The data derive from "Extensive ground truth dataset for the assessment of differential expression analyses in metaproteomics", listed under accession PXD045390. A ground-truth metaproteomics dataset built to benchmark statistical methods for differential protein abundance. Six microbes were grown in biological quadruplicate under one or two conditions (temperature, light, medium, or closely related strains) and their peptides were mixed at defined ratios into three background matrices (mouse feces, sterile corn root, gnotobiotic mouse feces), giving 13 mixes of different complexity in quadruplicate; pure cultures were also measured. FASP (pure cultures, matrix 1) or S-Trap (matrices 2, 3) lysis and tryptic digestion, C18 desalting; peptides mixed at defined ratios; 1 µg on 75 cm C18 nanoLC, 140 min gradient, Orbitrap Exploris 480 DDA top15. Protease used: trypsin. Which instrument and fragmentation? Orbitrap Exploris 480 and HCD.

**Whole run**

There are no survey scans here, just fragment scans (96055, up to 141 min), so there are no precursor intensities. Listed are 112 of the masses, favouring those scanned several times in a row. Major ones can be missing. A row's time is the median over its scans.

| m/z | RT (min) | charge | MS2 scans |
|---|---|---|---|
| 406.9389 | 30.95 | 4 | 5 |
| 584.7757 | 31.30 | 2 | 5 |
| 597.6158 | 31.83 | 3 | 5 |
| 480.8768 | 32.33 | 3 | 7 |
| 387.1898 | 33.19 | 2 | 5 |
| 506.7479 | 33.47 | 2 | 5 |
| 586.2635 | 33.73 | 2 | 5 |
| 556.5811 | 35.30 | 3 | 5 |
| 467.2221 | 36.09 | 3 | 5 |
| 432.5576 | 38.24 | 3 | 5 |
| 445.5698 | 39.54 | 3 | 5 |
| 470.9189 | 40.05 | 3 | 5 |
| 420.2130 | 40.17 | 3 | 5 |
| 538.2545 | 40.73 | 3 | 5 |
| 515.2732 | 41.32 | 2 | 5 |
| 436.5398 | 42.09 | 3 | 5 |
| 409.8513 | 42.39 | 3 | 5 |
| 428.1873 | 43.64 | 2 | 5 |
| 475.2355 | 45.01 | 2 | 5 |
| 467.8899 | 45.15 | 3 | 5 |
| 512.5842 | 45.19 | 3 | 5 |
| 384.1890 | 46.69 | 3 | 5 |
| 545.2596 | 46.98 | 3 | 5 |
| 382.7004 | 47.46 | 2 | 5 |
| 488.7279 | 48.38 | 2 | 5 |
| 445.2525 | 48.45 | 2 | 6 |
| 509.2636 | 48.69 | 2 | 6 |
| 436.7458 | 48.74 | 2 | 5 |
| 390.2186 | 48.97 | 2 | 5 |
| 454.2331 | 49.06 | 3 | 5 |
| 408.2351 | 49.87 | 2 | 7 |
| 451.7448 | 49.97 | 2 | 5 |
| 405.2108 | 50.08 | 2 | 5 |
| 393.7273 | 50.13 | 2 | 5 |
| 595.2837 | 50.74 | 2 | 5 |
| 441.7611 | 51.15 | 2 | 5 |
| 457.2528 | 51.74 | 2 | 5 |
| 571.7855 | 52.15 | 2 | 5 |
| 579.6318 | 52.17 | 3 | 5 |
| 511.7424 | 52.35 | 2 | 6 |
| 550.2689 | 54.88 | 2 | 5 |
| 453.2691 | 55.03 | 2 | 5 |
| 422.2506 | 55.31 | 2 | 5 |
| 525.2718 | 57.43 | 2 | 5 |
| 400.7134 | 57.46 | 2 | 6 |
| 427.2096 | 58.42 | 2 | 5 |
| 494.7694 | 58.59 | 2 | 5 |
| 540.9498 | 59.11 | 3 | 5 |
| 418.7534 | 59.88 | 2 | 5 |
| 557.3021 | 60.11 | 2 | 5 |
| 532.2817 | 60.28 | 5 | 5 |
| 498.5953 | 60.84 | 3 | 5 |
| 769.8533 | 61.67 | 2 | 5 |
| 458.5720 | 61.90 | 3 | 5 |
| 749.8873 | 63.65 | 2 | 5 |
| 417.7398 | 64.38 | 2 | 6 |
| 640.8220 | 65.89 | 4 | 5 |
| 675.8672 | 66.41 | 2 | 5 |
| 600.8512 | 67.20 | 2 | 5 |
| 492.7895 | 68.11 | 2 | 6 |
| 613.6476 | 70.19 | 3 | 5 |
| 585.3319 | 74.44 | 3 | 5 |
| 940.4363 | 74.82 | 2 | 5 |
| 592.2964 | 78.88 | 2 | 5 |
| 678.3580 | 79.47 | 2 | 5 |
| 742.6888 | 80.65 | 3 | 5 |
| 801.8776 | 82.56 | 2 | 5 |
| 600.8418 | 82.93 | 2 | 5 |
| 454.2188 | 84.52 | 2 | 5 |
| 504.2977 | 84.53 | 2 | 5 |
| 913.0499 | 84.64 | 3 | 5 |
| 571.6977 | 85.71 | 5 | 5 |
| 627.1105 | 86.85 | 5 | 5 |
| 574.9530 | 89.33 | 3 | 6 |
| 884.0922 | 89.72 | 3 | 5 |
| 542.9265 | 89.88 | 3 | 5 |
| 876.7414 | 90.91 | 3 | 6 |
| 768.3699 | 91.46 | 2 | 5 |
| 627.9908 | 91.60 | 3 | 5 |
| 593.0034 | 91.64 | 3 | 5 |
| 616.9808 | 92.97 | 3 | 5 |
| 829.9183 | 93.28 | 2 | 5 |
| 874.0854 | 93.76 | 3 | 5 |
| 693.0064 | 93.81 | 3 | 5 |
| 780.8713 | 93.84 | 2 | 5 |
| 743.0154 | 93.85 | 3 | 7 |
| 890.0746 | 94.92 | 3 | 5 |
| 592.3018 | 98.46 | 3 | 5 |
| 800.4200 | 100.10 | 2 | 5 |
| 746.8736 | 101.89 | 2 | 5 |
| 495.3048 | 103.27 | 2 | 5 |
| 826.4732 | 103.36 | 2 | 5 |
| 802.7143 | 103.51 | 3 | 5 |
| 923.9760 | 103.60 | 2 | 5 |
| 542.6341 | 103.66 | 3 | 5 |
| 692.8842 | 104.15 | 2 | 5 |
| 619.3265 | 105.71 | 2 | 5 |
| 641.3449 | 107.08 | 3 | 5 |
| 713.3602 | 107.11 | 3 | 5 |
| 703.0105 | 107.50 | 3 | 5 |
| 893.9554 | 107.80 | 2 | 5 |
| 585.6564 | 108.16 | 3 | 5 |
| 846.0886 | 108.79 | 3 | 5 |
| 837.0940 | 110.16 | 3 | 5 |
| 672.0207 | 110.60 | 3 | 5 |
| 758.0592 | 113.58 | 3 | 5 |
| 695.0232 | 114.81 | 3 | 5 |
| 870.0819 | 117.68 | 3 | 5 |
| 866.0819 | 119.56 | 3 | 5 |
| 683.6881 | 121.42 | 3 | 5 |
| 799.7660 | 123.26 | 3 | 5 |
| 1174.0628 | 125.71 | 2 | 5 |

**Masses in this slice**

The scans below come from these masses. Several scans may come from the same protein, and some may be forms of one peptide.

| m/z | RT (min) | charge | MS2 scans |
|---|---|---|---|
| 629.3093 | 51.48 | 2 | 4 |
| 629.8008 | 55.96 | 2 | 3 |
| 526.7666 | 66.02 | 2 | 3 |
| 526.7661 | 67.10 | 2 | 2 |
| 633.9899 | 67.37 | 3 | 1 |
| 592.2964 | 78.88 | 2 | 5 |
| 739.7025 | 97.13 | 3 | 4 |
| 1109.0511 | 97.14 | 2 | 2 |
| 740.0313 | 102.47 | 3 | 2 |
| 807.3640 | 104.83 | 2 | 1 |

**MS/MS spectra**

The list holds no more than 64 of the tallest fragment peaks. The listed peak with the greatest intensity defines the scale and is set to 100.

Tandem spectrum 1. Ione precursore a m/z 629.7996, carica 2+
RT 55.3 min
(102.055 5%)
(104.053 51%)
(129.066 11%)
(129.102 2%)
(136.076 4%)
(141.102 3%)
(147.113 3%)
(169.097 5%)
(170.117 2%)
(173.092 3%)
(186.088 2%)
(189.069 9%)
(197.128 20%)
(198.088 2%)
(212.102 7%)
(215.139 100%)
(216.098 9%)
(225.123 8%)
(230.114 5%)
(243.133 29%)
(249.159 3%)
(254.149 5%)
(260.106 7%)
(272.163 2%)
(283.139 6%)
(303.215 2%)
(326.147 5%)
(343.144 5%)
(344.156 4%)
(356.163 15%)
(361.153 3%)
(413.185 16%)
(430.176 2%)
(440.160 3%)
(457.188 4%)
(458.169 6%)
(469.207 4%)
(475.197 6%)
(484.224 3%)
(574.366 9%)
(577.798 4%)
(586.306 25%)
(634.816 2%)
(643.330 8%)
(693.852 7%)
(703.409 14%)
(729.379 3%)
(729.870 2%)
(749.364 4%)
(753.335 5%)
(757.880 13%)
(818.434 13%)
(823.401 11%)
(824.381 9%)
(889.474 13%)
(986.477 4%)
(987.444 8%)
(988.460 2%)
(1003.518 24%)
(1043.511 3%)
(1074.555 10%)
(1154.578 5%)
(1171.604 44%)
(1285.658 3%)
Putative peptide: ASLYAN(deam)AEYQK
Est. probability: 45%
Peak identities:
(102.055 5%) (E immonium)
(104.053 51%) (?)
(129.066 11%) (?)
(129.102 2%) (y1-H2O)
(136.076 4%) (Y immonium)
(141.102 3%) (?)
(147.113 3%) (y1)
(169.097 5%) (?)
(170.117 2%) (?)
(173.092 3%) (?)
(186.088 2%) (?)
(189.069 9%) (?)
(197.128 20%) (?)
(198.088 2%) (?)
(212.102 7%) (?)
(215.139 100%) (?)
(216.098 9%) (?)
(225.123 8%) (?)
(230.114 5%) (?)
(243.133 29%) (?)
(249.159 3%) (?)
(254.149 5%) (b3-H2O)
(260.106 7%) (?)
(272.163 2%) (b3)
(283.139 6%) (?)
(303.215 2%) (?)
(326.147 5%) (?)
(343.144 5%) (?)
(344.156 4%) (?)
(356.163 15%) (?)
(361.153 3%) (?)
(413.185 16%) (?)
(430.176 2%) (?)
(440.160 3%) (?)
(457.188 4%) (?)
(458.169 6%) (?)
(469.207 4%) (?)
(475.197 6%) (?)
(484.224 3%) (?)
(574.366 9%) (?)
(577.798 4%) (?)
(586.306 25%) (?)
(634.816 2%) (?)
(643.330 8%) (?)
(693.852 7%) (?)
(703.409 14%) (?)
(729.379 3%) (?)
(729.870 2%) (?)
(749.364 4%) (?)
(753.335 5%) (y6)
(757.880 13%) (?)
(818.434 13%) (?)
(823.401 11%) (?)
(824.381 9%) (y7)
(889.474 13%) (?)
(986.477 4%) (?)
(987.444 8%) (y8)
(988.460 2%) (?)
(1003.518 24%) (?)
(1043.511 3%) (?)
(1074.555 10%) (?)
(1154.578 5%) (?)
(1171.604 44%) (?)
(1285.658 3%) (?)

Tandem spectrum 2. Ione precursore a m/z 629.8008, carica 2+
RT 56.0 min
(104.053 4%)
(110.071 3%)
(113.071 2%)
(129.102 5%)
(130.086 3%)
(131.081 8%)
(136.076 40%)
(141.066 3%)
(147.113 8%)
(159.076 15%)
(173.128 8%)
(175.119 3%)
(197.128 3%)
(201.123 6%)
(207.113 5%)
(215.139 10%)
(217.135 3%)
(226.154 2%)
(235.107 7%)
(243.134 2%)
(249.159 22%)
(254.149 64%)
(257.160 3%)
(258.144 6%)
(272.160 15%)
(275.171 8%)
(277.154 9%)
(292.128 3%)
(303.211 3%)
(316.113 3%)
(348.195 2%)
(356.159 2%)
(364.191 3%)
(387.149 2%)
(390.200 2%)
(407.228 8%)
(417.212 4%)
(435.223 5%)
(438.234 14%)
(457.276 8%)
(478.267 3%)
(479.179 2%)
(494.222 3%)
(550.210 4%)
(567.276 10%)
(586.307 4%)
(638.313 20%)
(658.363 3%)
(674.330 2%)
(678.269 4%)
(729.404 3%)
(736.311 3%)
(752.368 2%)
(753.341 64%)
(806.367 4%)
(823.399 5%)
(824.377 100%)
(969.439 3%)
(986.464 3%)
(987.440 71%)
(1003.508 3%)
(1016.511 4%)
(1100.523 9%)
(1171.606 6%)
Putative peptide: ASLYAN(deam)AEYQK
Est. probability: 99%
Peak identities:
(104.053 4%) (?)
(110.071 3%) (?)
(113.071 2%) (?)
(129.102 5%) (y1-H2O)
(130.086 3%) (y1-NH3)
(131.081 8%) (a2)
(136.076 40%) (Y immonium)
(141.066 3%) (b2-H2O)
(147.113 8%) (y1)
(159.076 15%) (b2)
(173.128 8%) (SL-CO internal)
(175.119 3%) (?)
(197.128 3%) (?)
(201.123 6%) (SL internal)
(207.113 5%) (YA-CO internal)
(215.139 10%) (?)
(217.135 3%) (?)
(226.154 2%) (?)
(235.107 7%) (YA internal)
(243.134 2%) (?)
(249.159 22%) (LY-CO internal)
(254.149 64%) (b3-H2O)
(257.160 3%) (y2-H2O)
(258.144 6%) (y2-NH3)
(272.160 15%) (b3)
(275.171 8%) (y2)
(277.154 9%) (LY internal)
(292.128 3%) (YQ internal)
(303.211 3%) (?)
(316.113 3%) (N(deam)AE internal)
(348.195 2%) (?)
(356.159 2%) (?)
(364.191 3%) (?)
(387.149 2%) (AN(deam)AE internal)
(390.200 2%) (?)
(407.228 8%) (a4)
(417.212 4%) (b4-H2O)
(435.223 5%) (b4)
(438.234 14%) (y3)
(457.276 8%) (?)
(478.267 3%) (?)
(479.179 2%) (N(deam)AEY internal)
(494.222 3%) (y8^2+)
(550.210 4%) (?)
(567.276 10%) (y4)
(586.307 4%) (?)
(638.313 20%) (y5)
(658.363 3%) (?)
(674.330 2%) (?)
(678.269 4%) (?)
(729.404 3%) (?)
(736.311 3%) (y6-NH3)
(752.368 2%) (?)
(753.341 64%) (y6)
(806.367 4%) (y7-H2O)
(823.399 5%) (?)
(824.377 100%) (y7)
(969.439 3%) (?)
(986.464 3%) (?)
(987.440 71%) (y8)
(1003.508 3%) (?)
(1016.511 4%) (?)
(1100.523 9%) (y9)
(1171.606 6%) (?)

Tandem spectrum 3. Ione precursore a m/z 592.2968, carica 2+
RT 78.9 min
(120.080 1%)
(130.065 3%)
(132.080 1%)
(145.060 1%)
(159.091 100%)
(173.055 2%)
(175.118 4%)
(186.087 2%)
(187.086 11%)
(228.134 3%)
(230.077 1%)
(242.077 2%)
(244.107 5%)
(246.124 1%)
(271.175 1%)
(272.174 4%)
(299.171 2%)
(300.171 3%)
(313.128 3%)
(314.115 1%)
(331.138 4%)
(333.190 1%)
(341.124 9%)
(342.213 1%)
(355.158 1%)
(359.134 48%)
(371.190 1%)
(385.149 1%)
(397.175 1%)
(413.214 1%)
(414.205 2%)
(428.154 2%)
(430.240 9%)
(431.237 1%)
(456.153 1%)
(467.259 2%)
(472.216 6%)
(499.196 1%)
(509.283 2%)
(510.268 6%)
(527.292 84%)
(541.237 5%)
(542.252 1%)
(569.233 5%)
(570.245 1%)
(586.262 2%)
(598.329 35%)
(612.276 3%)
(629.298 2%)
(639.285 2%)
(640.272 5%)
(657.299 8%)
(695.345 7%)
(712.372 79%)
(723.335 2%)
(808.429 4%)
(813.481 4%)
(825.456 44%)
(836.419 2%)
Putative peptide: DGWLNAPPGTR
Est. probability: 99%
Peak identities:
(120.080 1%) (?)
(130.065 3%) (?)
(132.080 1%) (?)
(145.060 1%) (a2)
(159.091 100%) (W immonium)
(173.055 2%) (b2)
(175.118 4%) (y1)
(186.087 2%) (NA internal)
(187.086 11%) (?)
(228.134 3%) (LN internal)
(230.077 1%) (?)
(242.077 2%) (?)
(244.107 5%) (GW internal)
(246.124 1%) (?)
(271.175 1%) (?)
(272.174 4%) (WL-CO internal)
(299.171 2%) (LNA internal)
(300.171 3%) (WL internal)
(313.128 3%) (?)
(314.115 1%) (?)
(331.138 4%) (a3)
(333.190 1%) (y3)
(341.124 9%) (b3-H2O)
(342.213 1%) (?)
(355.158 1%) (?)
(359.134 48%) (b3)
(371.190 1%) (?)
(385.149 1%) (?)
(397.175 1%) (?)
(413.214 1%) (y4-NH3)
(414.205 2%) (?)
(428.154 2%) (?)
(430.240 9%) (y4)
(431.237 1%) (?)
(456.153 1%) (?)
(467.259 2%) (?)
(472.216 6%) (b4)
(499.196 1%) (?)
(509.283 2%) (y5-H2O)
(510.268 6%) (y5-NH3)
(527.292 84%) (y5)
(541.237 5%) (?)
(542.252 1%) (?)
(569.233 5%) (b5-NH3)
(570.245 1%) (?)
(586.262 2%) (b5)
(598.329 35%) (y6)
(612.276 3%) (?)
(629.298 2%) (a6)
(639.285 2%) (b6-H2O)
(640.272 5%) (b6-NH3)
(657.299 8%) (b6)
(695.345 7%) (y7-NH3)
(712.372 79%) (y7)
(723.335 2%) (?)
(808.429 4%) (y8-NH3)
(813.481 4%) (?)
(825.456 44%) (y8)
(836.419 2%) (?)

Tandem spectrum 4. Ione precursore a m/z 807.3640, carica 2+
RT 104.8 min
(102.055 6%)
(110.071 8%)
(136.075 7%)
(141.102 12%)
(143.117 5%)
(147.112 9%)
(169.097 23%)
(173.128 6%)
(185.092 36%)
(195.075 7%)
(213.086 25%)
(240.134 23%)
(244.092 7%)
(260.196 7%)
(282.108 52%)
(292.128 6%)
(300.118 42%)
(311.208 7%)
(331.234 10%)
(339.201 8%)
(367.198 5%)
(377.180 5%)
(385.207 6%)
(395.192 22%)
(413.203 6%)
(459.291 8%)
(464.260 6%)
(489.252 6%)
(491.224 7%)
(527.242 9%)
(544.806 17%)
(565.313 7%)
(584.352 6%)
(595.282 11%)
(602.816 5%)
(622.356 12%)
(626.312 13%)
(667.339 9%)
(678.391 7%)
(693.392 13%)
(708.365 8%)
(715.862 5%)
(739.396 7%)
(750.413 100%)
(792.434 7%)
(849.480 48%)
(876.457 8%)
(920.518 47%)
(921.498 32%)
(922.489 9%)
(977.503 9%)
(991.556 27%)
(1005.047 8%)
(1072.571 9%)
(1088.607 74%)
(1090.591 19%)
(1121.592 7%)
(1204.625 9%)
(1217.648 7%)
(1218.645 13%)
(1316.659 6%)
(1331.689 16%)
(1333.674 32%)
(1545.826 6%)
Putative peptide: unidentified
Some peaks fit a peptide that may have been co-isolated: DPSINVIHTINEPAAVGAYQALK [z=3] - 147.112 is y1, 213.086 is b2, 260.196 is y2, 300.118 is b3, 331.234 is y3, 413.203 is b4, 459.291 is y4, 527.242 is b5, 622.356 is y5, 626.312 is b6, 693.392 is y6, 739.396 is b7, 750.413 is y7, 849.480 is y8, 876.457 is b8, 920.518 is y9, 977.503 is b9, 991.556 is y10, 1088.607 is y11, 1090.591 is b10, 1204.625 is b11, 1217.648 is y12, 1331.689 is y13, 1333.674 is b12, 1545.826 is y15

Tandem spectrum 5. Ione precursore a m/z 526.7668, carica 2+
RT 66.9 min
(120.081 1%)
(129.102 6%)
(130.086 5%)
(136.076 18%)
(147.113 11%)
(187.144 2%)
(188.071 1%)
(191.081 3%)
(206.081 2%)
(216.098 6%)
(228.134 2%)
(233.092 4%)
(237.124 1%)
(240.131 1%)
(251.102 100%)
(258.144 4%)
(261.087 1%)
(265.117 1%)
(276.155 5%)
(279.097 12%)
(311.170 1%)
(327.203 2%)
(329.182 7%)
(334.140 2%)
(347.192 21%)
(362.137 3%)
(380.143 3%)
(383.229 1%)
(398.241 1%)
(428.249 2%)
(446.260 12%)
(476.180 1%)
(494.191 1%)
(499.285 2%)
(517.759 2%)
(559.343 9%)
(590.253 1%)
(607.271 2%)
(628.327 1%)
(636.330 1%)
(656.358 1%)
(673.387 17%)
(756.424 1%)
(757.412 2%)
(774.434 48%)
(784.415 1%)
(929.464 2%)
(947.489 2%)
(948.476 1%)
Putative peptide: DYTNLVAEK
Est. probability: 99%
Peak identities:
(120.081 1%) (?)
(129.102 6%) (y1-H2O)
(130.086 5%) (y1-NH3)
(136.076 18%) (Y immonium)
(147.113 11%) (y1)
(187.144 2%) (?)
(188.071 1%) (?)
(191.081 3%) (?)
(206.081 2%) (?)
(216.098 6%) (TN internal)
(228.134 2%) (NL internal)
(233.092 4%) (?)
(237.124 1%) (YT-CO internal)
(240.131 1%) (?)
(251.102 100%) (a2)
(258.144 4%) (y2-H2O)
(261.087 1%) (b2-H2O)
(265.117 1%) (YT internal)
(276.155 5%) (y2)
(279.097 12%) (b2)
(311.170 1%) (?)
(327.203 2%) (NLV internal)
(329.182 7%) (y3-H2O)
(334.140 2%) (?)
(347.192 21%) (y3)
(362.137 3%) (b3-H2O)
(380.143 3%) (b3)
(383.229 1%) (?)
(398.241 1%) (NLVA internal)
(428.249 2%) (y4-H2O)
(446.260 12%) (y4)
(476.180 1%) (b4-H2O)
(494.191 1%) (b4)
(499.285 2%) (?)
(517.759 2%) (precursor-H2O^2+)
(559.343 9%) (y5)
(590.253 1%) (?)
(607.271 2%) (b5)
(628.327 1%) (?)
(636.330 1%) (?)
(656.358 1%) (y6-NH3)
(673.387 17%) (y6)
(756.424 1%) (y7-H2O)
(757.412 2%) (y7-NH3)
(774.434 48%) (y7)
(784.415 1%) (?)
(929.464 2%) (?)
(947.489 2%) (?)
(948.476 1%) (?)

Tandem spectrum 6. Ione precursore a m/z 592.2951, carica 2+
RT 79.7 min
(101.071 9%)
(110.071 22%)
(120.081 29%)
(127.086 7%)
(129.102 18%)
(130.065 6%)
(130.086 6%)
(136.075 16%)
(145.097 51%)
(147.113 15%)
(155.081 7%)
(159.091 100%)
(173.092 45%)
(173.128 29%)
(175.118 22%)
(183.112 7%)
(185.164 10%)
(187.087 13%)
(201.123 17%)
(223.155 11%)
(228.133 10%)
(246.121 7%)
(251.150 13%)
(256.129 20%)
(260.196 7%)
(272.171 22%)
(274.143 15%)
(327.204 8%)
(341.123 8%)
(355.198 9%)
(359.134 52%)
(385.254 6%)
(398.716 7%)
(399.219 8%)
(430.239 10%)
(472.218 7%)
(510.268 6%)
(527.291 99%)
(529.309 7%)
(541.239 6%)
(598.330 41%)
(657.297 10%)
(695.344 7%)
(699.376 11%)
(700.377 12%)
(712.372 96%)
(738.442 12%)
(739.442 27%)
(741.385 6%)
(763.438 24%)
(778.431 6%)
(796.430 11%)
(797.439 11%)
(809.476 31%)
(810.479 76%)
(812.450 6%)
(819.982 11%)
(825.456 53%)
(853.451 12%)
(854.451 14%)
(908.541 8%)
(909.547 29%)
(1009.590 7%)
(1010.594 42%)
Same precursor as scan 3. The peaks in common include scan 3's b4, b6, y1, y4, y5, y6, y7 and y8.
Putative peptide: DGWLNAPPGTR
Est. probability: 99%
Peak identities:
(101.071 9%) (?)
(110.071 22%) (?)
(120.081 29%) (?)
(127.086 7%) (?)
(129.102 18%) (?)
(130.065 6%) (?)
(130.086 6%) (?)
(136.075 16%) (?)
(145.097 51%) (?)
(147.113 15%) (?)
(155.081 7%) (?)
(159.091 100%) (W immonium)
(173.092 45%) (?)
(173.128 29%) (?)
(175.118 22%) (y1)
(183.112 7%) (?)
(185.164 10%) (?)
(187.087 13%) (?)
(201.123 17%) (?)
(223.155 11%) (?)
(228.133 10%) (?)
(246.121 7%) (?)
(251.150 13%) (?)
(256.129 20%) (PGT internal)
(260.196 7%) (?)
(272.171 22%) (?)
(274.143 15%) (?)
(327.204 8%) (?)
(341.123 8%) (b3-H2O)
(355.198 9%) (?)
(359.134 52%) (b3)
(385.254 6%) (?)
(398.716 7%) (?)
(399.219 8%) (?)
(430.239 10%) (y4)
(472.218 7%) (b4)
(510.268 6%) (y5-NH3)
(527.291 99%) (y5)
(529.309 7%) (?)
(541.239 6%) (?)
(598.330 41%) (y6)
(657.297 10%) (b6)
(695.344 7%) (y7-NH3)
(699.376 11%) (?)
(700.377 12%) (?)
(712.372 96%) (y7)
(738.442 12%) (?)
(739.442 27%) (?)
(741.385 6%) (?)
(763.438 24%) (?)
(778.431 6%) (?)
(796.430 11%) (?)
(797.439 11%) (?)
(809.476 31%) (?)
(810.479 76%) (?)
(812.450 6%) (?)
(819.982 11%) (?)
(825.456 53%) (y8)
(853.451 12%) (?)
(854.451 14%) (?)
(908.541 8%) (?)
(909.547 29%) (?)
(1009.590 7%) (?)
(1010.594 42%) (?)
Probable co-eluting peptide: TATVAYTTLLK [z=2] - 147.113 is y1, 173.092 is b2, 260.196 is y2, 738.442 is y6, 809.476 is y7, 908.541 is y8, 1009.590 is y9

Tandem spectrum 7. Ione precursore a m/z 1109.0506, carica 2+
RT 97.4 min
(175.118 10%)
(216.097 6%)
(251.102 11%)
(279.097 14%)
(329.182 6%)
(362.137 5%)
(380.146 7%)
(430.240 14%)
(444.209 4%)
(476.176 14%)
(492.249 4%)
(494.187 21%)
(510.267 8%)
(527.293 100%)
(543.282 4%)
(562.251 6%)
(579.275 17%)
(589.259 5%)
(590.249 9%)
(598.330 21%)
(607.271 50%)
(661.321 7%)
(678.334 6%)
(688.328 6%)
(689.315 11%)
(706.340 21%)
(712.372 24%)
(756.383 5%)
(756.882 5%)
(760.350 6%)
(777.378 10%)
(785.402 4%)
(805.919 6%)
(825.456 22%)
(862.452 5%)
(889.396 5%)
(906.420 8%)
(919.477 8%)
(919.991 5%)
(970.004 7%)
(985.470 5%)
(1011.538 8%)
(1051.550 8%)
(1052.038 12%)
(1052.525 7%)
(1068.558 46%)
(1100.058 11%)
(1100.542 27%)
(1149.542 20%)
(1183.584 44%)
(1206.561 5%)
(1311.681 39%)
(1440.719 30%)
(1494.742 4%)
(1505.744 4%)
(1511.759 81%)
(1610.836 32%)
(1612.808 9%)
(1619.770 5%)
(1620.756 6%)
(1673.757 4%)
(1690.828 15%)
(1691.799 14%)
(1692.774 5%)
Relative to scan 3, the neutral mass is about 1033.51 Da heavier. The peaks in common include scan 3's y1, y4, y5, y6, y7 and y8. Shifted by that mass: scan 3's b2 to 1206.561 (b11 here), b5 to 1619.770 (b14 here).
Putative peptide: DYTNLVAEKDGWLNAPPGTR
Est. probability: 99%
Peak identities:
(175.118 10%) (y1)
(216.097 6%) (TN internal)
(251.102 11%) (a2)
(279.097 14%) (b2)
(329.182 6%) (TNL internal)
(362.137 5%) (b3-H2O)
(380.146 7%) (b3)
(430.240 14%) (y4)
(444.209 4%) (AEKD internal)
(476.176 14%) (b4-H2O)
(492.249 4%) (YTNL internal)
(494.187 21%) (b4)
(510.267 8%) (y5-NH3)
(527.293 100%) (y5)
(543.282 4%) (?)
(562.251 6%) (?)
(579.275 17%) (a5)
(589.259 5%) (b5-H2O)
(590.249 9%) (b5-NH3)
(598.330 21%) (y6)
(607.271 50%) (b5)
(661.321 7%) (?)
(678.334 6%) (?)
(688.328 6%) (b6-H2O)
(689.315 11%) (b6-NH3)
(706.340 21%) (b6)
(712.372 24%) (y7)
(756.383 5%) (y14^2+)
(756.882 5%) (y14^2+ isotope)
(760.350 6%) (b7-NH3)
(777.378 10%) (b7)
(785.402 4%) (?)
(805.919 6%) (y15^2+)
(825.456 22%) (y8)
(862.452 5%) (y16^2+)
(889.396 5%) (b8-NH3)
(906.420 8%) (b8)
(919.477 8%) (y17^2+)
(919.991 5%) (?)
(970.004 7%) (y18^2+)
(985.470 5%) (?)
(1011.538 8%) (y9)
(1051.550 8%) (?)
(1052.038 12%) (?)
(1052.525 7%) (?)
(1068.558 46%) (y10)
(1100.058 11%) (?)
(1100.542 27%) (precursor-NH3^2+)
(1149.542 20%) (b10)
(1183.584 44%) (y11)
(1206.561 5%) (b11)
(1311.681 39%) (y12)
(1440.719 30%) (y13)
(1494.742 4%) (y14-NH3)
(1505.744 4%) (?)
(1511.759 81%) (y14)
(1610.836 32%) (y15)
(1612.808 9%) (?)
(1619.770 5%) (b14)
(1620.756 6%) (?)
(1673.757 4%) (?)
(1690.828 15%) (?)
(1691.799 14%) (?)
(1692.774 5%) (?)

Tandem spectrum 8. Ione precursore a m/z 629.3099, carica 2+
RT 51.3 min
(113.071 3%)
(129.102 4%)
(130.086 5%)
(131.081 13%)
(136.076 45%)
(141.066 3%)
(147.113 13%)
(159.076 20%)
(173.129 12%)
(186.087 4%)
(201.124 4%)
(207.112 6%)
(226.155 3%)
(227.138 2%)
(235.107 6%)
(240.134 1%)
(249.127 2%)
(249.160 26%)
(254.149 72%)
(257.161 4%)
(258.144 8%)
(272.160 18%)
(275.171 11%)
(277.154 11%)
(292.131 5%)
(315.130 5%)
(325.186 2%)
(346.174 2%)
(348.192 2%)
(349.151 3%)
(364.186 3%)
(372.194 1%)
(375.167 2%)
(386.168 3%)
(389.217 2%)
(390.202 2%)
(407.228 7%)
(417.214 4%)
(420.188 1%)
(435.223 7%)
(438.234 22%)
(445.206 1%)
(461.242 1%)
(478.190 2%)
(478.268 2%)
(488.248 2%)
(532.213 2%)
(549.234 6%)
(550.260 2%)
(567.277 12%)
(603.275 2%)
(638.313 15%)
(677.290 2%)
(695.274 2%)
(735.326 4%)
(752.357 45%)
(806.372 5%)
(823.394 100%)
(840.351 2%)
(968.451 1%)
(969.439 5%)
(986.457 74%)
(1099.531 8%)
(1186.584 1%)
Relative to scan 2, the neutral mass is about 0.98 Da lighter. Recurring here: that scan's b2, b3, b4, y1, y2, y3, y4 and y5. Moved by the same mass: scan 2's y6 to 752.357, y7 to 823.394, y8 to 986.457, y9 to 1099.531.
Putative peptide: ASLYANAEYQK
Est. probability: 99%
Peak identities:
(113.071 3%) (?)
(129.102 4%) (y1-H2O)
(130.086 5%) (y1-NH3)
(131.081 13%) (a2)
(136.076 45%) (Y immonium)
(141.066 3%) (b2-H2O)
(147.113 13%) (y1)
(159.076 20%) (b2)
(173.129 12%) (SL-CO internal)
(186.087 4%) (AN internal)
(201.124 4%) (SL internal)
(207.112 6%) (YA-CO internal)
(226.155 3%) (?)
(227.138 2%) (?)
(235.107 6%) (YA internal)
(240.134 1%) (?)
(249.127 2%) (?)
(249.160 26%) (LY-CO internal)
(254.149 72%) (b3-H2O)
(257.161 4%) (y2-H2O)
(258.144 8%) (y2-NH3)
(272.160 18%) (b3)
(275.171 11%) (y2)
(277.154 11%) (LY internal)
(292.131 5%) (YQ internal)
(315.130 5%) (NAE internal)
(325.186 2%) (?)
(346.174 2%) (SLY-H2O internal)
(348.192 2%) (LYA internal)
(349.151 3%) (YAN internal)
(364.186 3%) (SLY internal)
(372.194 1%) (?)
(375.167 2%) (?)
(386.168 3%) (ANAE internal)
(389.217 2%) (?)
(390.202 2%) (?)
(407.228 7%) (a4)
(417.214 4%) (b4-H2O)
(420.188 1%) (YANA internal)
(435.223 7%) (b4)
(438.234 22%) (y3)
(445.206 1%) (?)
(461.242 1%) (?)
(478.190 2%) (NAEY internal)
(478.268 2%) (?)
(488.248 2%) (b5-H2O)
(532.213 2%) (?)
(549.234 6%) (?)
(550.260 2%) (?)
(567.277 12%) (y4)
(603.275 2%) (b6-NH3)
(638.313 15%) (y5)
(677.290 2%) (?)
(695.274 2%) (?)
(735.326 4%) (y6-NH3)
(752.357 45%) (y6)
(806.372 5%) (y7-NH3)
(823.394 100%) (y7)
(840.351 2%) (?)
(968.451 1%) (y8-H2O)
(969.439 5%) (y8-NH3)
(986.457 74%) (y8)
(1099.531 8%) (y9)
(1186.584 1%) (y10)

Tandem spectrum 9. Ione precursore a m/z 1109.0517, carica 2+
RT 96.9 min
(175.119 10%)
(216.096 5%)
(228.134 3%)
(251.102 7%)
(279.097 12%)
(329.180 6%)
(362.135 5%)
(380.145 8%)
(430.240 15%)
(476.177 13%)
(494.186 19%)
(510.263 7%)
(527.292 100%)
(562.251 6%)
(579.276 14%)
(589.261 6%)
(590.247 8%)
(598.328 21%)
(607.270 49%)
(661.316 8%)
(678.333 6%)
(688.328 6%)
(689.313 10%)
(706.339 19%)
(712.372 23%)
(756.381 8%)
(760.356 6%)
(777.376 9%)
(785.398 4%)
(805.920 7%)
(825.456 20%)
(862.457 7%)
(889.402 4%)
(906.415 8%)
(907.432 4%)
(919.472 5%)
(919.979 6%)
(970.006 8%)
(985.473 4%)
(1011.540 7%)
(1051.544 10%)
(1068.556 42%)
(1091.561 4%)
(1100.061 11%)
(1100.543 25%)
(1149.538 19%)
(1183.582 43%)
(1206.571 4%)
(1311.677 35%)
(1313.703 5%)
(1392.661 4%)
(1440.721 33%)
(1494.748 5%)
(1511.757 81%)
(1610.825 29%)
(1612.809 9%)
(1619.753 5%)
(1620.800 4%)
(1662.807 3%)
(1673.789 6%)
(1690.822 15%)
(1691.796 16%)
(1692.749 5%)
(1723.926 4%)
The same precursor as scan 7 and at about the same time. Recurring here: scan 7's y13, y14, y14^2+, y15, y15^2+, y16^2+, y17^2+ and y18^2+.
Putative peptide: DYTNLVAEKDGWLNAPPGTR
Est. probability: 99%
Peak identities:
(175.119 10%) (y1)
(216.096 5%) (TN internal)
(228.134 3%) (NL internal)
(251.102 7%) (a2)
(279.097 12%) (b2)
(329.180 6%) (TNL internal)
(362.135 5%) (b3-H2O)
(380.145 8%) (b3)
(430.240 15%) (y4)
(476.177 13%) (b4-H2O)
(494.186 19%) (b4)
(510.263 7%) (y5-NH3)
(527.292 100%) (y5)
(562.251 6%) (?)
(579.276 14%) (a5)
(589.261 6%) (b5-H2O)
(590.247 8%) (b5-NH3)
(598.328 21%) (y6)
(607.270 49%) (b5)
(661.316 8%) (?)
(678.333 6%) (?)
(688.328 6%) (b6-H2O)
(689.313 10%) (b6-NH3)
(706.339 19%) (b6)
(712.372 23%) (y7)
(756.381 8%) (y14^2+)
(760.356 6%) (b7-NH3)
(777.376 9%) (b7)
(785.398 4%) (?)
(805.920 7%) (y15^2+)
(825.456 20%) (y8)
(862.457 7%) (y16^2+)
(889.402 4%) (?)
(906.415 8%) (b8)
(907.432 4%) (?)
(919.472 5%) (y17^2+)
(919.979 6%) (y17^2+ isotope)
(970.006 8%) (y18^2+)
(985.473 4%) (?)
(1011.540 7%) (y9)
(1051.544 10%) (y19^2+)
(1068.556 42%) (y10)
(1091.561 4%) (?)
(1100.061 11%) (?)
(1100.543 25%) (precursor-NH3^2+)
(1149.538 19%) (b10)
(1183.582 43%) (y11)
(1206.571 4%) (b11)
(1311.677 35%) (y12)
(1313.703 5%) (?)
(1392.661 4%) (?)
(1440.721 33%) (y13)
(1494.748 5%) (?)
(1511.757 81%) (y14)
(1610.825 29%) (y15)
(1612.809 9%) (?)
(1619.753 5%) (b14)
(1620.800 4%) (?)
(1662.807 3%) (?)
(1673.789 6%) (b15-NH3)
(1690.822 15%) (?)
(1691.796 16%) (?)
(1692.749 5%) (?)
(1723.926 4%) (?)

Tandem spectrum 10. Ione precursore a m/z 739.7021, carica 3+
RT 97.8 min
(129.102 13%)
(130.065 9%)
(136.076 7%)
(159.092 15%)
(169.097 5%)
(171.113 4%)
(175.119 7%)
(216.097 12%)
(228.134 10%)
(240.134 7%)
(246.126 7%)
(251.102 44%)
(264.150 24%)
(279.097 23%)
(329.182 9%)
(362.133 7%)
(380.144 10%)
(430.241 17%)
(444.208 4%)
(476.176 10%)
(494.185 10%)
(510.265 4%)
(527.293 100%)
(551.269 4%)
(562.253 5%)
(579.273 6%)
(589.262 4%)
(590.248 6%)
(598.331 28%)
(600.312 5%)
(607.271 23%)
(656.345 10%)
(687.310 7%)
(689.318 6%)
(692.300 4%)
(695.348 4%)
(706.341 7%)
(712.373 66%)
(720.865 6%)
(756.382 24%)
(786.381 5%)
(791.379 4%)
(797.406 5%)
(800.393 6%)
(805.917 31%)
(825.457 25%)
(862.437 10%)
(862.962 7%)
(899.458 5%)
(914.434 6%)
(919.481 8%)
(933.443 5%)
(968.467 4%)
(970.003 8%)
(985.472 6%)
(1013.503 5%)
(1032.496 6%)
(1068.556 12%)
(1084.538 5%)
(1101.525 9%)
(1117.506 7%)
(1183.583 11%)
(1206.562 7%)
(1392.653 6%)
The same neutral mass as scan 7, at another charge and at about the same time. Shared peaks include that scan's y7, y8, y10, y11, y14^2+, y15^2+, y17^2+ and y18^2+.
Putative peptide: DYTNLVAEKDGWLNAPPGTR
Est. probability: 99%
Peak identities:
(129.102 13%) (?)
(130.065 9%) (?)
(136.076 7%) (Y immonium)
(159.092 15%) (W immonium)
(169.097 5%) (AP internal)
(171.113 4%) (VA internal)
(175.119 7%) (y1)
(216.097 12%) (TN internal)
(228.134 10%) (NL internal)
(240.134 7%) (?)
(246.126 7%) (?)
(251.102 44%) (a2)
(264.150 24%) (y5^2+)
(279.097 23%) (b2)
(329.182 9%) (TNL internal)
(362.133 7%) (b3-H2O)
(380.144 10%) (b3)
(430.241 17%) (y4)
(444.208 4%) (AEKD internal)
(476.176 10%) (b4-H2O)
(494.185 10%) (b4)
(510.265 4%) (y5-NH3)
(527.293 100%) (y5)
(551.269 4%) (?)
(562.253 5%) (?)
(579.273 6%) (a5)
(589.262 4%) (b5-H2O)
(590.248 6%) (b5-NH3)
(598.331 28%) (y6)
(600.312 5%) (?)
(607.271 23%) (b5)
(656.345 10%) (y12^2+)
(687.310 7%) (?)
(689.318 6%) (b6-NH3)
(692.300 4%) (?)
(695.348 4%) (y7-NH3)
(706.341 7%) (b6)
(712.373 66%) (y7)
(720.865 6%) (y13^2+)
(756.382 24%) (y14^2+)
(786.381 5%) (?)
(791.379 4%) (?)
(797.406 5%) (y15-NH3^2+)
(800.393 6%) (?)
(805.917 31%) (y15^2+)
(825.457 25%) (y8)
(862.437 10%) (?)
(862.962 7%) (?)
(899.458 5%) (?)
(914.434 6%) (?)
(919.481 8%) (y17^2+)
(933.443 5%) (?)
(968.467 4%) (?)
(970.003 8%) (y18^2+)
(985.472 6%) (?)
(1013.503 5%) (?)
(1032.496 6%) (?)
(1068.556 12%) (y10)
(1084.538 5%) (?)
(1101.525 9%) (?)
(1117.506 7%) (?)
(1183.583 11%) (y11)
(1206.562 7%) (b11)
(1392.653 6%) (b12)

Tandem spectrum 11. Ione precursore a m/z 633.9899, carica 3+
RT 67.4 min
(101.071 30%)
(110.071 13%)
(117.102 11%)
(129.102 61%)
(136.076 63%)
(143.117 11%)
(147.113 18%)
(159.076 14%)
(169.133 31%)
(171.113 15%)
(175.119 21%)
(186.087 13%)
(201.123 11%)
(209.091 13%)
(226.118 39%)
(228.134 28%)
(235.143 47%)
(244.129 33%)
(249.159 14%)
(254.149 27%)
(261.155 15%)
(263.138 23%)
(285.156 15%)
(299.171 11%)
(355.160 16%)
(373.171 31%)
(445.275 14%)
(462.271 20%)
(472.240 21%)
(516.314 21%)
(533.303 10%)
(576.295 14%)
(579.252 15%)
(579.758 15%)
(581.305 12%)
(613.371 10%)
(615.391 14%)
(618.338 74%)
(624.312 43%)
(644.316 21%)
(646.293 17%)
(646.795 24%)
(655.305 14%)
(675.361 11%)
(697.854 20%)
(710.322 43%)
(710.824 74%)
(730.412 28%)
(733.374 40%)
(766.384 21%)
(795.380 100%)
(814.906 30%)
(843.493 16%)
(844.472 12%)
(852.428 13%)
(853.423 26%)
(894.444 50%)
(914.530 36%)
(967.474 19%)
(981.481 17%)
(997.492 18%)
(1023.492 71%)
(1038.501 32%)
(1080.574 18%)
Against scan 8, this peptide measures about 642.34 Da heavier. Shared peaks include scan 8's b2 and y1. Shifted by that mass: that scan's y3 to 1080.574 (y9 here).
Putative peptide: ASLYANAEYQK(cam)AAPFAK
Est. probability: 70%
Peak identities:
(101.071 30%) (Q immonium)
(110.071 13%) (?)
(117.102 11%) (?)
(129.102 61%) (y1-H2O)
(136.076 63%) (Y immonium)
(143.117 11%) (?)
(147.113 18%) (y1)
(159.076 14%) (b2)
(169.133 31%) (?)
(171.113 15%) (?)
(175.119 21%) (?)
(186.087 13%) (?)
(201.123 11%) (y2-NH3)
(209.091 13%) (?)
(226.118 39%) (?)
(228.134 28%) (?)
(235.143 47%) (?)
(244.129 33%) (?)
(249.159 14%) (?)
(254.149 27%) (b3-H2O)
(261.155 15%) (?)
(263.138 23%) (?)
(285.156 15%) (?)
(299.171 11%) (?)
(355.160 16%) (?)
(373.171 31%) (?)
(445.275 14%) (?)
(462.271 20%) (y4)
(472.240 21%) (?)
(516.314 21%) (?)
(533.303 10%) (y5)
(576.295 14%) (?)
(579.252 15%) (?)
(579.758 15%) (?)
(581.305 12%) (y15^3+)
(613.371 10%) (?)
(615.391 14%) (?)
(618.338 74%) (?)
(624.312 43%) (?)
(644.316 21%) (?)
(646.293 17%) (?)
(646.795 24%) (?)
(655.305 14%) (?)
(675.361 11%) (?)
(697.854 20%) (y12^2+)
(710.322 43%) (?)
(710.824 74%) (?)
(730.412 28%) (?)
(733.374 40%) (y13^2+)
(766.384 21%) (?)
(795.380 100%) (?)
(814.906 30%) (y14^2+)
(843.493 16%) (?)
(844.472 12%) (?)
(852.428 13%) (?)
(853.423 26%) (?)
(894.444 50%) (?)
(914.530 36%) (?)
(967.474 19%) (?)
(981.481 17%) (?)
(997.492 18%) (?)
(1023.492 71%) (?)
(1038.501 32%) (?)
(1080.574 18%) (y9)

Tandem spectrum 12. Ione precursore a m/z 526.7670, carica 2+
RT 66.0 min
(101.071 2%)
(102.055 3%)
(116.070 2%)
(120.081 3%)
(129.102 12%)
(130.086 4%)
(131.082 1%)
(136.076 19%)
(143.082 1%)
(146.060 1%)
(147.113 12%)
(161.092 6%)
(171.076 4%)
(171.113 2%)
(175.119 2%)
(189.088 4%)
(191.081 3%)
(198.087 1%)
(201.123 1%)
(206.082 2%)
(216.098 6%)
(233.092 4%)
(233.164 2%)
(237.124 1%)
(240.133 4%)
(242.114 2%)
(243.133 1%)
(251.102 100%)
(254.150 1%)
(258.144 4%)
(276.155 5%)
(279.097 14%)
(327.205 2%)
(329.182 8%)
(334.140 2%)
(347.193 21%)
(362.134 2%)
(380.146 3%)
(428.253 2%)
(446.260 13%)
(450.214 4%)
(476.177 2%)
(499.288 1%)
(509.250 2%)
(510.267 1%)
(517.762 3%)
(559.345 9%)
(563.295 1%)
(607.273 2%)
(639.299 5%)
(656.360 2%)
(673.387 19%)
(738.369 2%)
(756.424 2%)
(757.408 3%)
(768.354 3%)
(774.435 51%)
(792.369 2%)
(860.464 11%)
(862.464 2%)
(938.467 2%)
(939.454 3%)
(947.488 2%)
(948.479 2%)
The same precursor as scan 5. Shared peaks include that scan's b5, y1, y2, y3, y4, y5, y6 and y7.
Putative peptide: DYTNLVAEK
Est. probability: 99%
Peak identities:
(101.071 2%) (?)
(102.055 3%) (E immonium)
(116.070 2%) (?)
(120.081 3%) (?)
(129.102 12%) (y1-H2O)
(130.086 4%) (y1-NH3)
(131.082 1%) (?)
(136.076 19%) (Y immonium)
(143.082 1%) (?)
(146.060 1%) (?)
(147.113 12%) (y1)
(161.092 6%) (?)
(171.076 4%) (?)
(171.113 2%) (VA internal)
(175.119 2%) (?)
(189.088 4%) (?)
(191.081 3%) (?)
(198.087 1%) (TN-H2O internal)
(201.123 1%) (?)
(206.082 2%) (?)
(216.098 6%) (TN internal)
(233.092 4%) (?)
(233.164 2%) (?)
(237.124 1%) (?)
(240.133 4%) (?)
(242.114 2%) (?)
(243.133 1%) (?)
(251.102 100%) (a2)
(254.150 1%) (?)
(258.144 4%) (y2-H2O)
(276.155 5%) (y2)
(279.097 14%) (b2)
(327.205 2%) (NLV internal)
(329.182 8%) (y3-H2O)
(334.140 2%) (?)
(347.193 21%) (y3)
(362.134 2%) (b3-H2O)
(380.146 3%) (b3)
(428.253 2%) (y4-H2O)
(446.260 13%) (y4)
(450.214 4%) (?)
(476.177 2%) (b4-H2O)
(499.288 1%) (?)
(509.250 2%) (?)
(510.267 1%) (?)
(517.762 3%) (precursor-H2O^2+)
(559.345 9%) (y5)
(563.295 1%) (?)
(607.273 2%) (b5)
(639.299 5%) (?)
(656.360 2%) (y6-NH3)
(673.387 19%) (y6)
(738.369 2%) (?)
(756.424 2%) (y7-H2O)
(757.408 3%) (y7-NH3)
(768.354 3%) (?)
(774.435 51%) (y7)
(792.369 2%) (?)
(860.464 11%) (?)
(862.464 2%) (?)
(938.467 2%) (?)
(939.454 3%) (?)
(947.488 2%) (?)
(948.479 2%) (?)

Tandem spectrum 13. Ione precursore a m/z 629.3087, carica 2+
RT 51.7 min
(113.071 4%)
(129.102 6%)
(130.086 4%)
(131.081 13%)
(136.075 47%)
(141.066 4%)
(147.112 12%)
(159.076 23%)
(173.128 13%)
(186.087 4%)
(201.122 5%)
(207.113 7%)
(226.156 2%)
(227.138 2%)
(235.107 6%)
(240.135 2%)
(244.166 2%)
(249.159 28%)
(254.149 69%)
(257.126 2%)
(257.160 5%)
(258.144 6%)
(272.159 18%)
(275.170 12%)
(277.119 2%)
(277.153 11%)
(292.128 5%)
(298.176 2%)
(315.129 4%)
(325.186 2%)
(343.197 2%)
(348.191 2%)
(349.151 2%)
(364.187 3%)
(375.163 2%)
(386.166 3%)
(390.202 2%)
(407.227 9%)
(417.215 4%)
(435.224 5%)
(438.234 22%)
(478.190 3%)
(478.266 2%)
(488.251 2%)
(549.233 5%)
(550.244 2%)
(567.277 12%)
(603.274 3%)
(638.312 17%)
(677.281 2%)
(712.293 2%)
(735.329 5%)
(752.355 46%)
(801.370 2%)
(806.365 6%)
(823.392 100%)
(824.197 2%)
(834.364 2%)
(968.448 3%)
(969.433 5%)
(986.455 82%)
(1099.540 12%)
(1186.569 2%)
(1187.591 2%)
Same precursor as scan 8 and at about the same time. Recurring here: that scan's y3, y4, y5, y6, y7, y8, y9 and y10.
Putative peptide: ASLYANAEYQK
Est. probability: 99%
Peak identities:
(113.071 4%) (?)
(129.102 6%) (y1-H2O)
(130.086 4%) (y1-NH3)
(131.081 13%) (a2)
(136.075 47%) (Y immonium)
(141.066 4%) (b2-H2O)
(147.112 12%) (y1)
(159.076 23%) (b2)
(173.128 13%) (SL-CO internal)
(186.087 4%) (AN internal)
(201.122 5%) (SL internal)
(207.113 7%) (YA-CO internal)
(226.156 2%) (?)
(227.138 2%) (?)
(235.107 6%) (YA internal)
(240.135 2%) (?)
(244.166 2%) (a3)
(249.159 28%) (LY-CO internal)
(254.149 69%) (b3-H2O)
(257.126 2%) (ANA internal)
(257.160 5%) (y2-H2O)
(258.144 6%) (y2-NH3)
(272.159 18%) (b3)
(275.170 12%) (y2)
(277.119 2%) (?)
(277.153 11%) (LY internal)
(292.128 5%) (YQ internal)
(298.176 2%) (?)
(315.129 4%) (NAE internal)
(325.186 2%) (?)
(343.197 2%) (?)
(348.191 2%) (LYA internal)
(349.151 2%) (YAN internal)
(364.187 3%) (SLY internal)
(375.163 2%) (?)
(386.166 3%) (ANAE internal)
(390.202 2%) (?)
(407.227 9%) (a4)
(417.215 4%) (b4-H2O)
(435.224 5%) (b4)
(438.234 22%) (y3)
(478.190 3%) (NAEY internal)
(478.266 2%) (?)
(488.251 2%) (b5-H2O)
(549.233 5%) (?)
(550.244 2%) (y4-NH3)
(567.277 12%) (y4)
(603.274 3%) (b6-NH3)
(638.312 17%) (y5)
(677.281 2%) (?)
(712.293 2%) (?)
(735.329 5%) (y6-NH3)
(752.355 46%) (y6)
(801.370 2%) (?)
(806.365 6%) (y7-NH3)
(823.392 100%) (y7)
(824.197 2%) (?)
(834.364 2%) (?)
(968.448 3%) (y8-H2O)
(969.433 5%) (y8-NH3)
(986.455 82%) (y8)
(1099.540 12%) (y9)
(1186.569 2%) (y10)
(1187.591 2%) (?)

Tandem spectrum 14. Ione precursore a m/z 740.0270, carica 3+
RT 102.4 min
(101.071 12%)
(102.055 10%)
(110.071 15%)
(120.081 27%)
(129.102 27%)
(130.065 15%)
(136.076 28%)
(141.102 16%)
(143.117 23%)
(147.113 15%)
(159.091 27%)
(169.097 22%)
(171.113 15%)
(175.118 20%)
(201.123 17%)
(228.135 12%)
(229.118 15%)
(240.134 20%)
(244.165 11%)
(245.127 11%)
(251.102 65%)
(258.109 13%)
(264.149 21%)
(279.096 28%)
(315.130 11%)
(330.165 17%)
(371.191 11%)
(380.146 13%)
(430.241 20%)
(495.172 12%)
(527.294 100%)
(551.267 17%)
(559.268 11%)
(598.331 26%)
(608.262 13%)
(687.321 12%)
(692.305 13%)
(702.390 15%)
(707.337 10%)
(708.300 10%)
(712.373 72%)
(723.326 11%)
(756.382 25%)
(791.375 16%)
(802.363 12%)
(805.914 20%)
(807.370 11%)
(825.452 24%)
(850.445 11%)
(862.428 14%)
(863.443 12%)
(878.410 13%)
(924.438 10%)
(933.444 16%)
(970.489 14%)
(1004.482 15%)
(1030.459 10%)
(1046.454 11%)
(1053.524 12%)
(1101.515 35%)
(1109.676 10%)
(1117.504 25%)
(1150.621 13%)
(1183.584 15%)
Against scan 9, the neutral mass is about 0.97 Da heavier. The peaks in common include that scan's y4, y5, y6, y7, y8, y11, y14^2+ and y15^2+. Moved by the same mass, divided by the ion's charge: scan 9's y18^2+ to 970.489.
Putative peptide: DYTN(deam)LVAEKDGWLNAPPGTR
Est. probability: 98%
Peak identities:
(101.071 12%) (?)
(102.055 10%) (E immonium)
(110.071 15%) (?)
(120.081 27%) (?)
(129.102 27%) (?)
(130.065 15%) (?)
(136.076 28%) (Y immonium)
(141.102 16%) (AP-CO internal)
(143.117 23%) (VA-CO internal)
(147.113 15%) (?)
(159.091 27%) (W immonium)
(169.097 22%) (AP internal)
(171.113 15%) (VA internal)
(175.118 20%) (y1)
(201.123 17%) (N(deam)L-CO internal)
(228.135 12%) (LN internal)
(229.118 15%) (N(deam)L internal)
(240.134 20%) (?)
(244.165 11%) (?)
(245.127 11%) (?)
(251.102 65%) (a2)
(258.109 13%) (?)
(264.149 21%) (y5^2+)
(279.096 28%) (b2)
(315.130 11%) (?)
(330.165 17%) (TN(deam)L internal)
(371.191 11%) (?)
(380.146 13%) (b3)
(430.241 20%) (y4)
(495.172 12%) (b4)
(527.294 100%) (y5)
(551.267 17%) (?)
(559.268 11%) (?)
(598.331 26%) (y6)
(608.262 13%) (b5)
(687.321 12%) (?)
(692.305 13%) (?)
(702.390 15%) (?)
(707.337 10%) (b6)
(708.300 10%) (?)
(712.373 72%) (y7)
(723.326 11%) (?)
(756.382 25%) (y14^2+)
(791.375 16%) (?)
(802.363 12%) (b14-NH3^2+)
(805.914 20%) (y15^2+)
(807.370 11%) (?)
(825.452 24%) (y8)
(850.445 11%) (?)
(862.428 14%) (?)
(863.443 12%) (?)
(878.410 13%) (?)
(924.438 10%) (?)
(933.444 16%) (?)
(970.489 14%) (y18^2+)
(1004.482 15%) (?)
(1030.459 10%) (?)
(1046.454 11%) (?)
(1053.524 12%) (?)
(1101.515 35%) (?)
(1109.676 10%) (?)
(1117.504 25%) (?)
(1150.621 13%) (?)
(1183.584 15%) (y11)

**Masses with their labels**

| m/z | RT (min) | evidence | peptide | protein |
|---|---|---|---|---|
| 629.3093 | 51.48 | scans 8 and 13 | ASLYANAEYQK | mtlE |
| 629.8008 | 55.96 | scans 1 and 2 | ASLYAN(deam)AEYQK | mtlE |
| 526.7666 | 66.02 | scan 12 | DYTNLVAEK | mtlE |
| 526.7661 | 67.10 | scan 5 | DYTNLVAEK | mtlE |
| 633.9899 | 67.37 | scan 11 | ASLYANAEYQK(cam)AAPFAK (uncertain) | mtlE, if the peptide is right |
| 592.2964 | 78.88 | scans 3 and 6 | DGWLNAPPGTR | mtlE |
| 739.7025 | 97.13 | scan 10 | DYTNLVAEKDGWLNAPPGTR | mtlE |
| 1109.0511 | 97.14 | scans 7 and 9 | DYTNLVAEKDGWLNAPPGTR | mtlE |
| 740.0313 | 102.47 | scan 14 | DYTN(deam)LVAEKDGWLNAPPGTR | mtlE |
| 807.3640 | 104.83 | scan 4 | unlabelled | - |

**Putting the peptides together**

- Scans 2, 3, 5, 6, 7, 8, 9, 10, 12, 13 and 14: 4 peptides of Mannitol-binding component of ABC transporter (mtlE, Q1MBH6, Rhizobium johnstonii). These scans cover residues 325-355 of its 436 residues. Scans 1 and 11 may belong here too.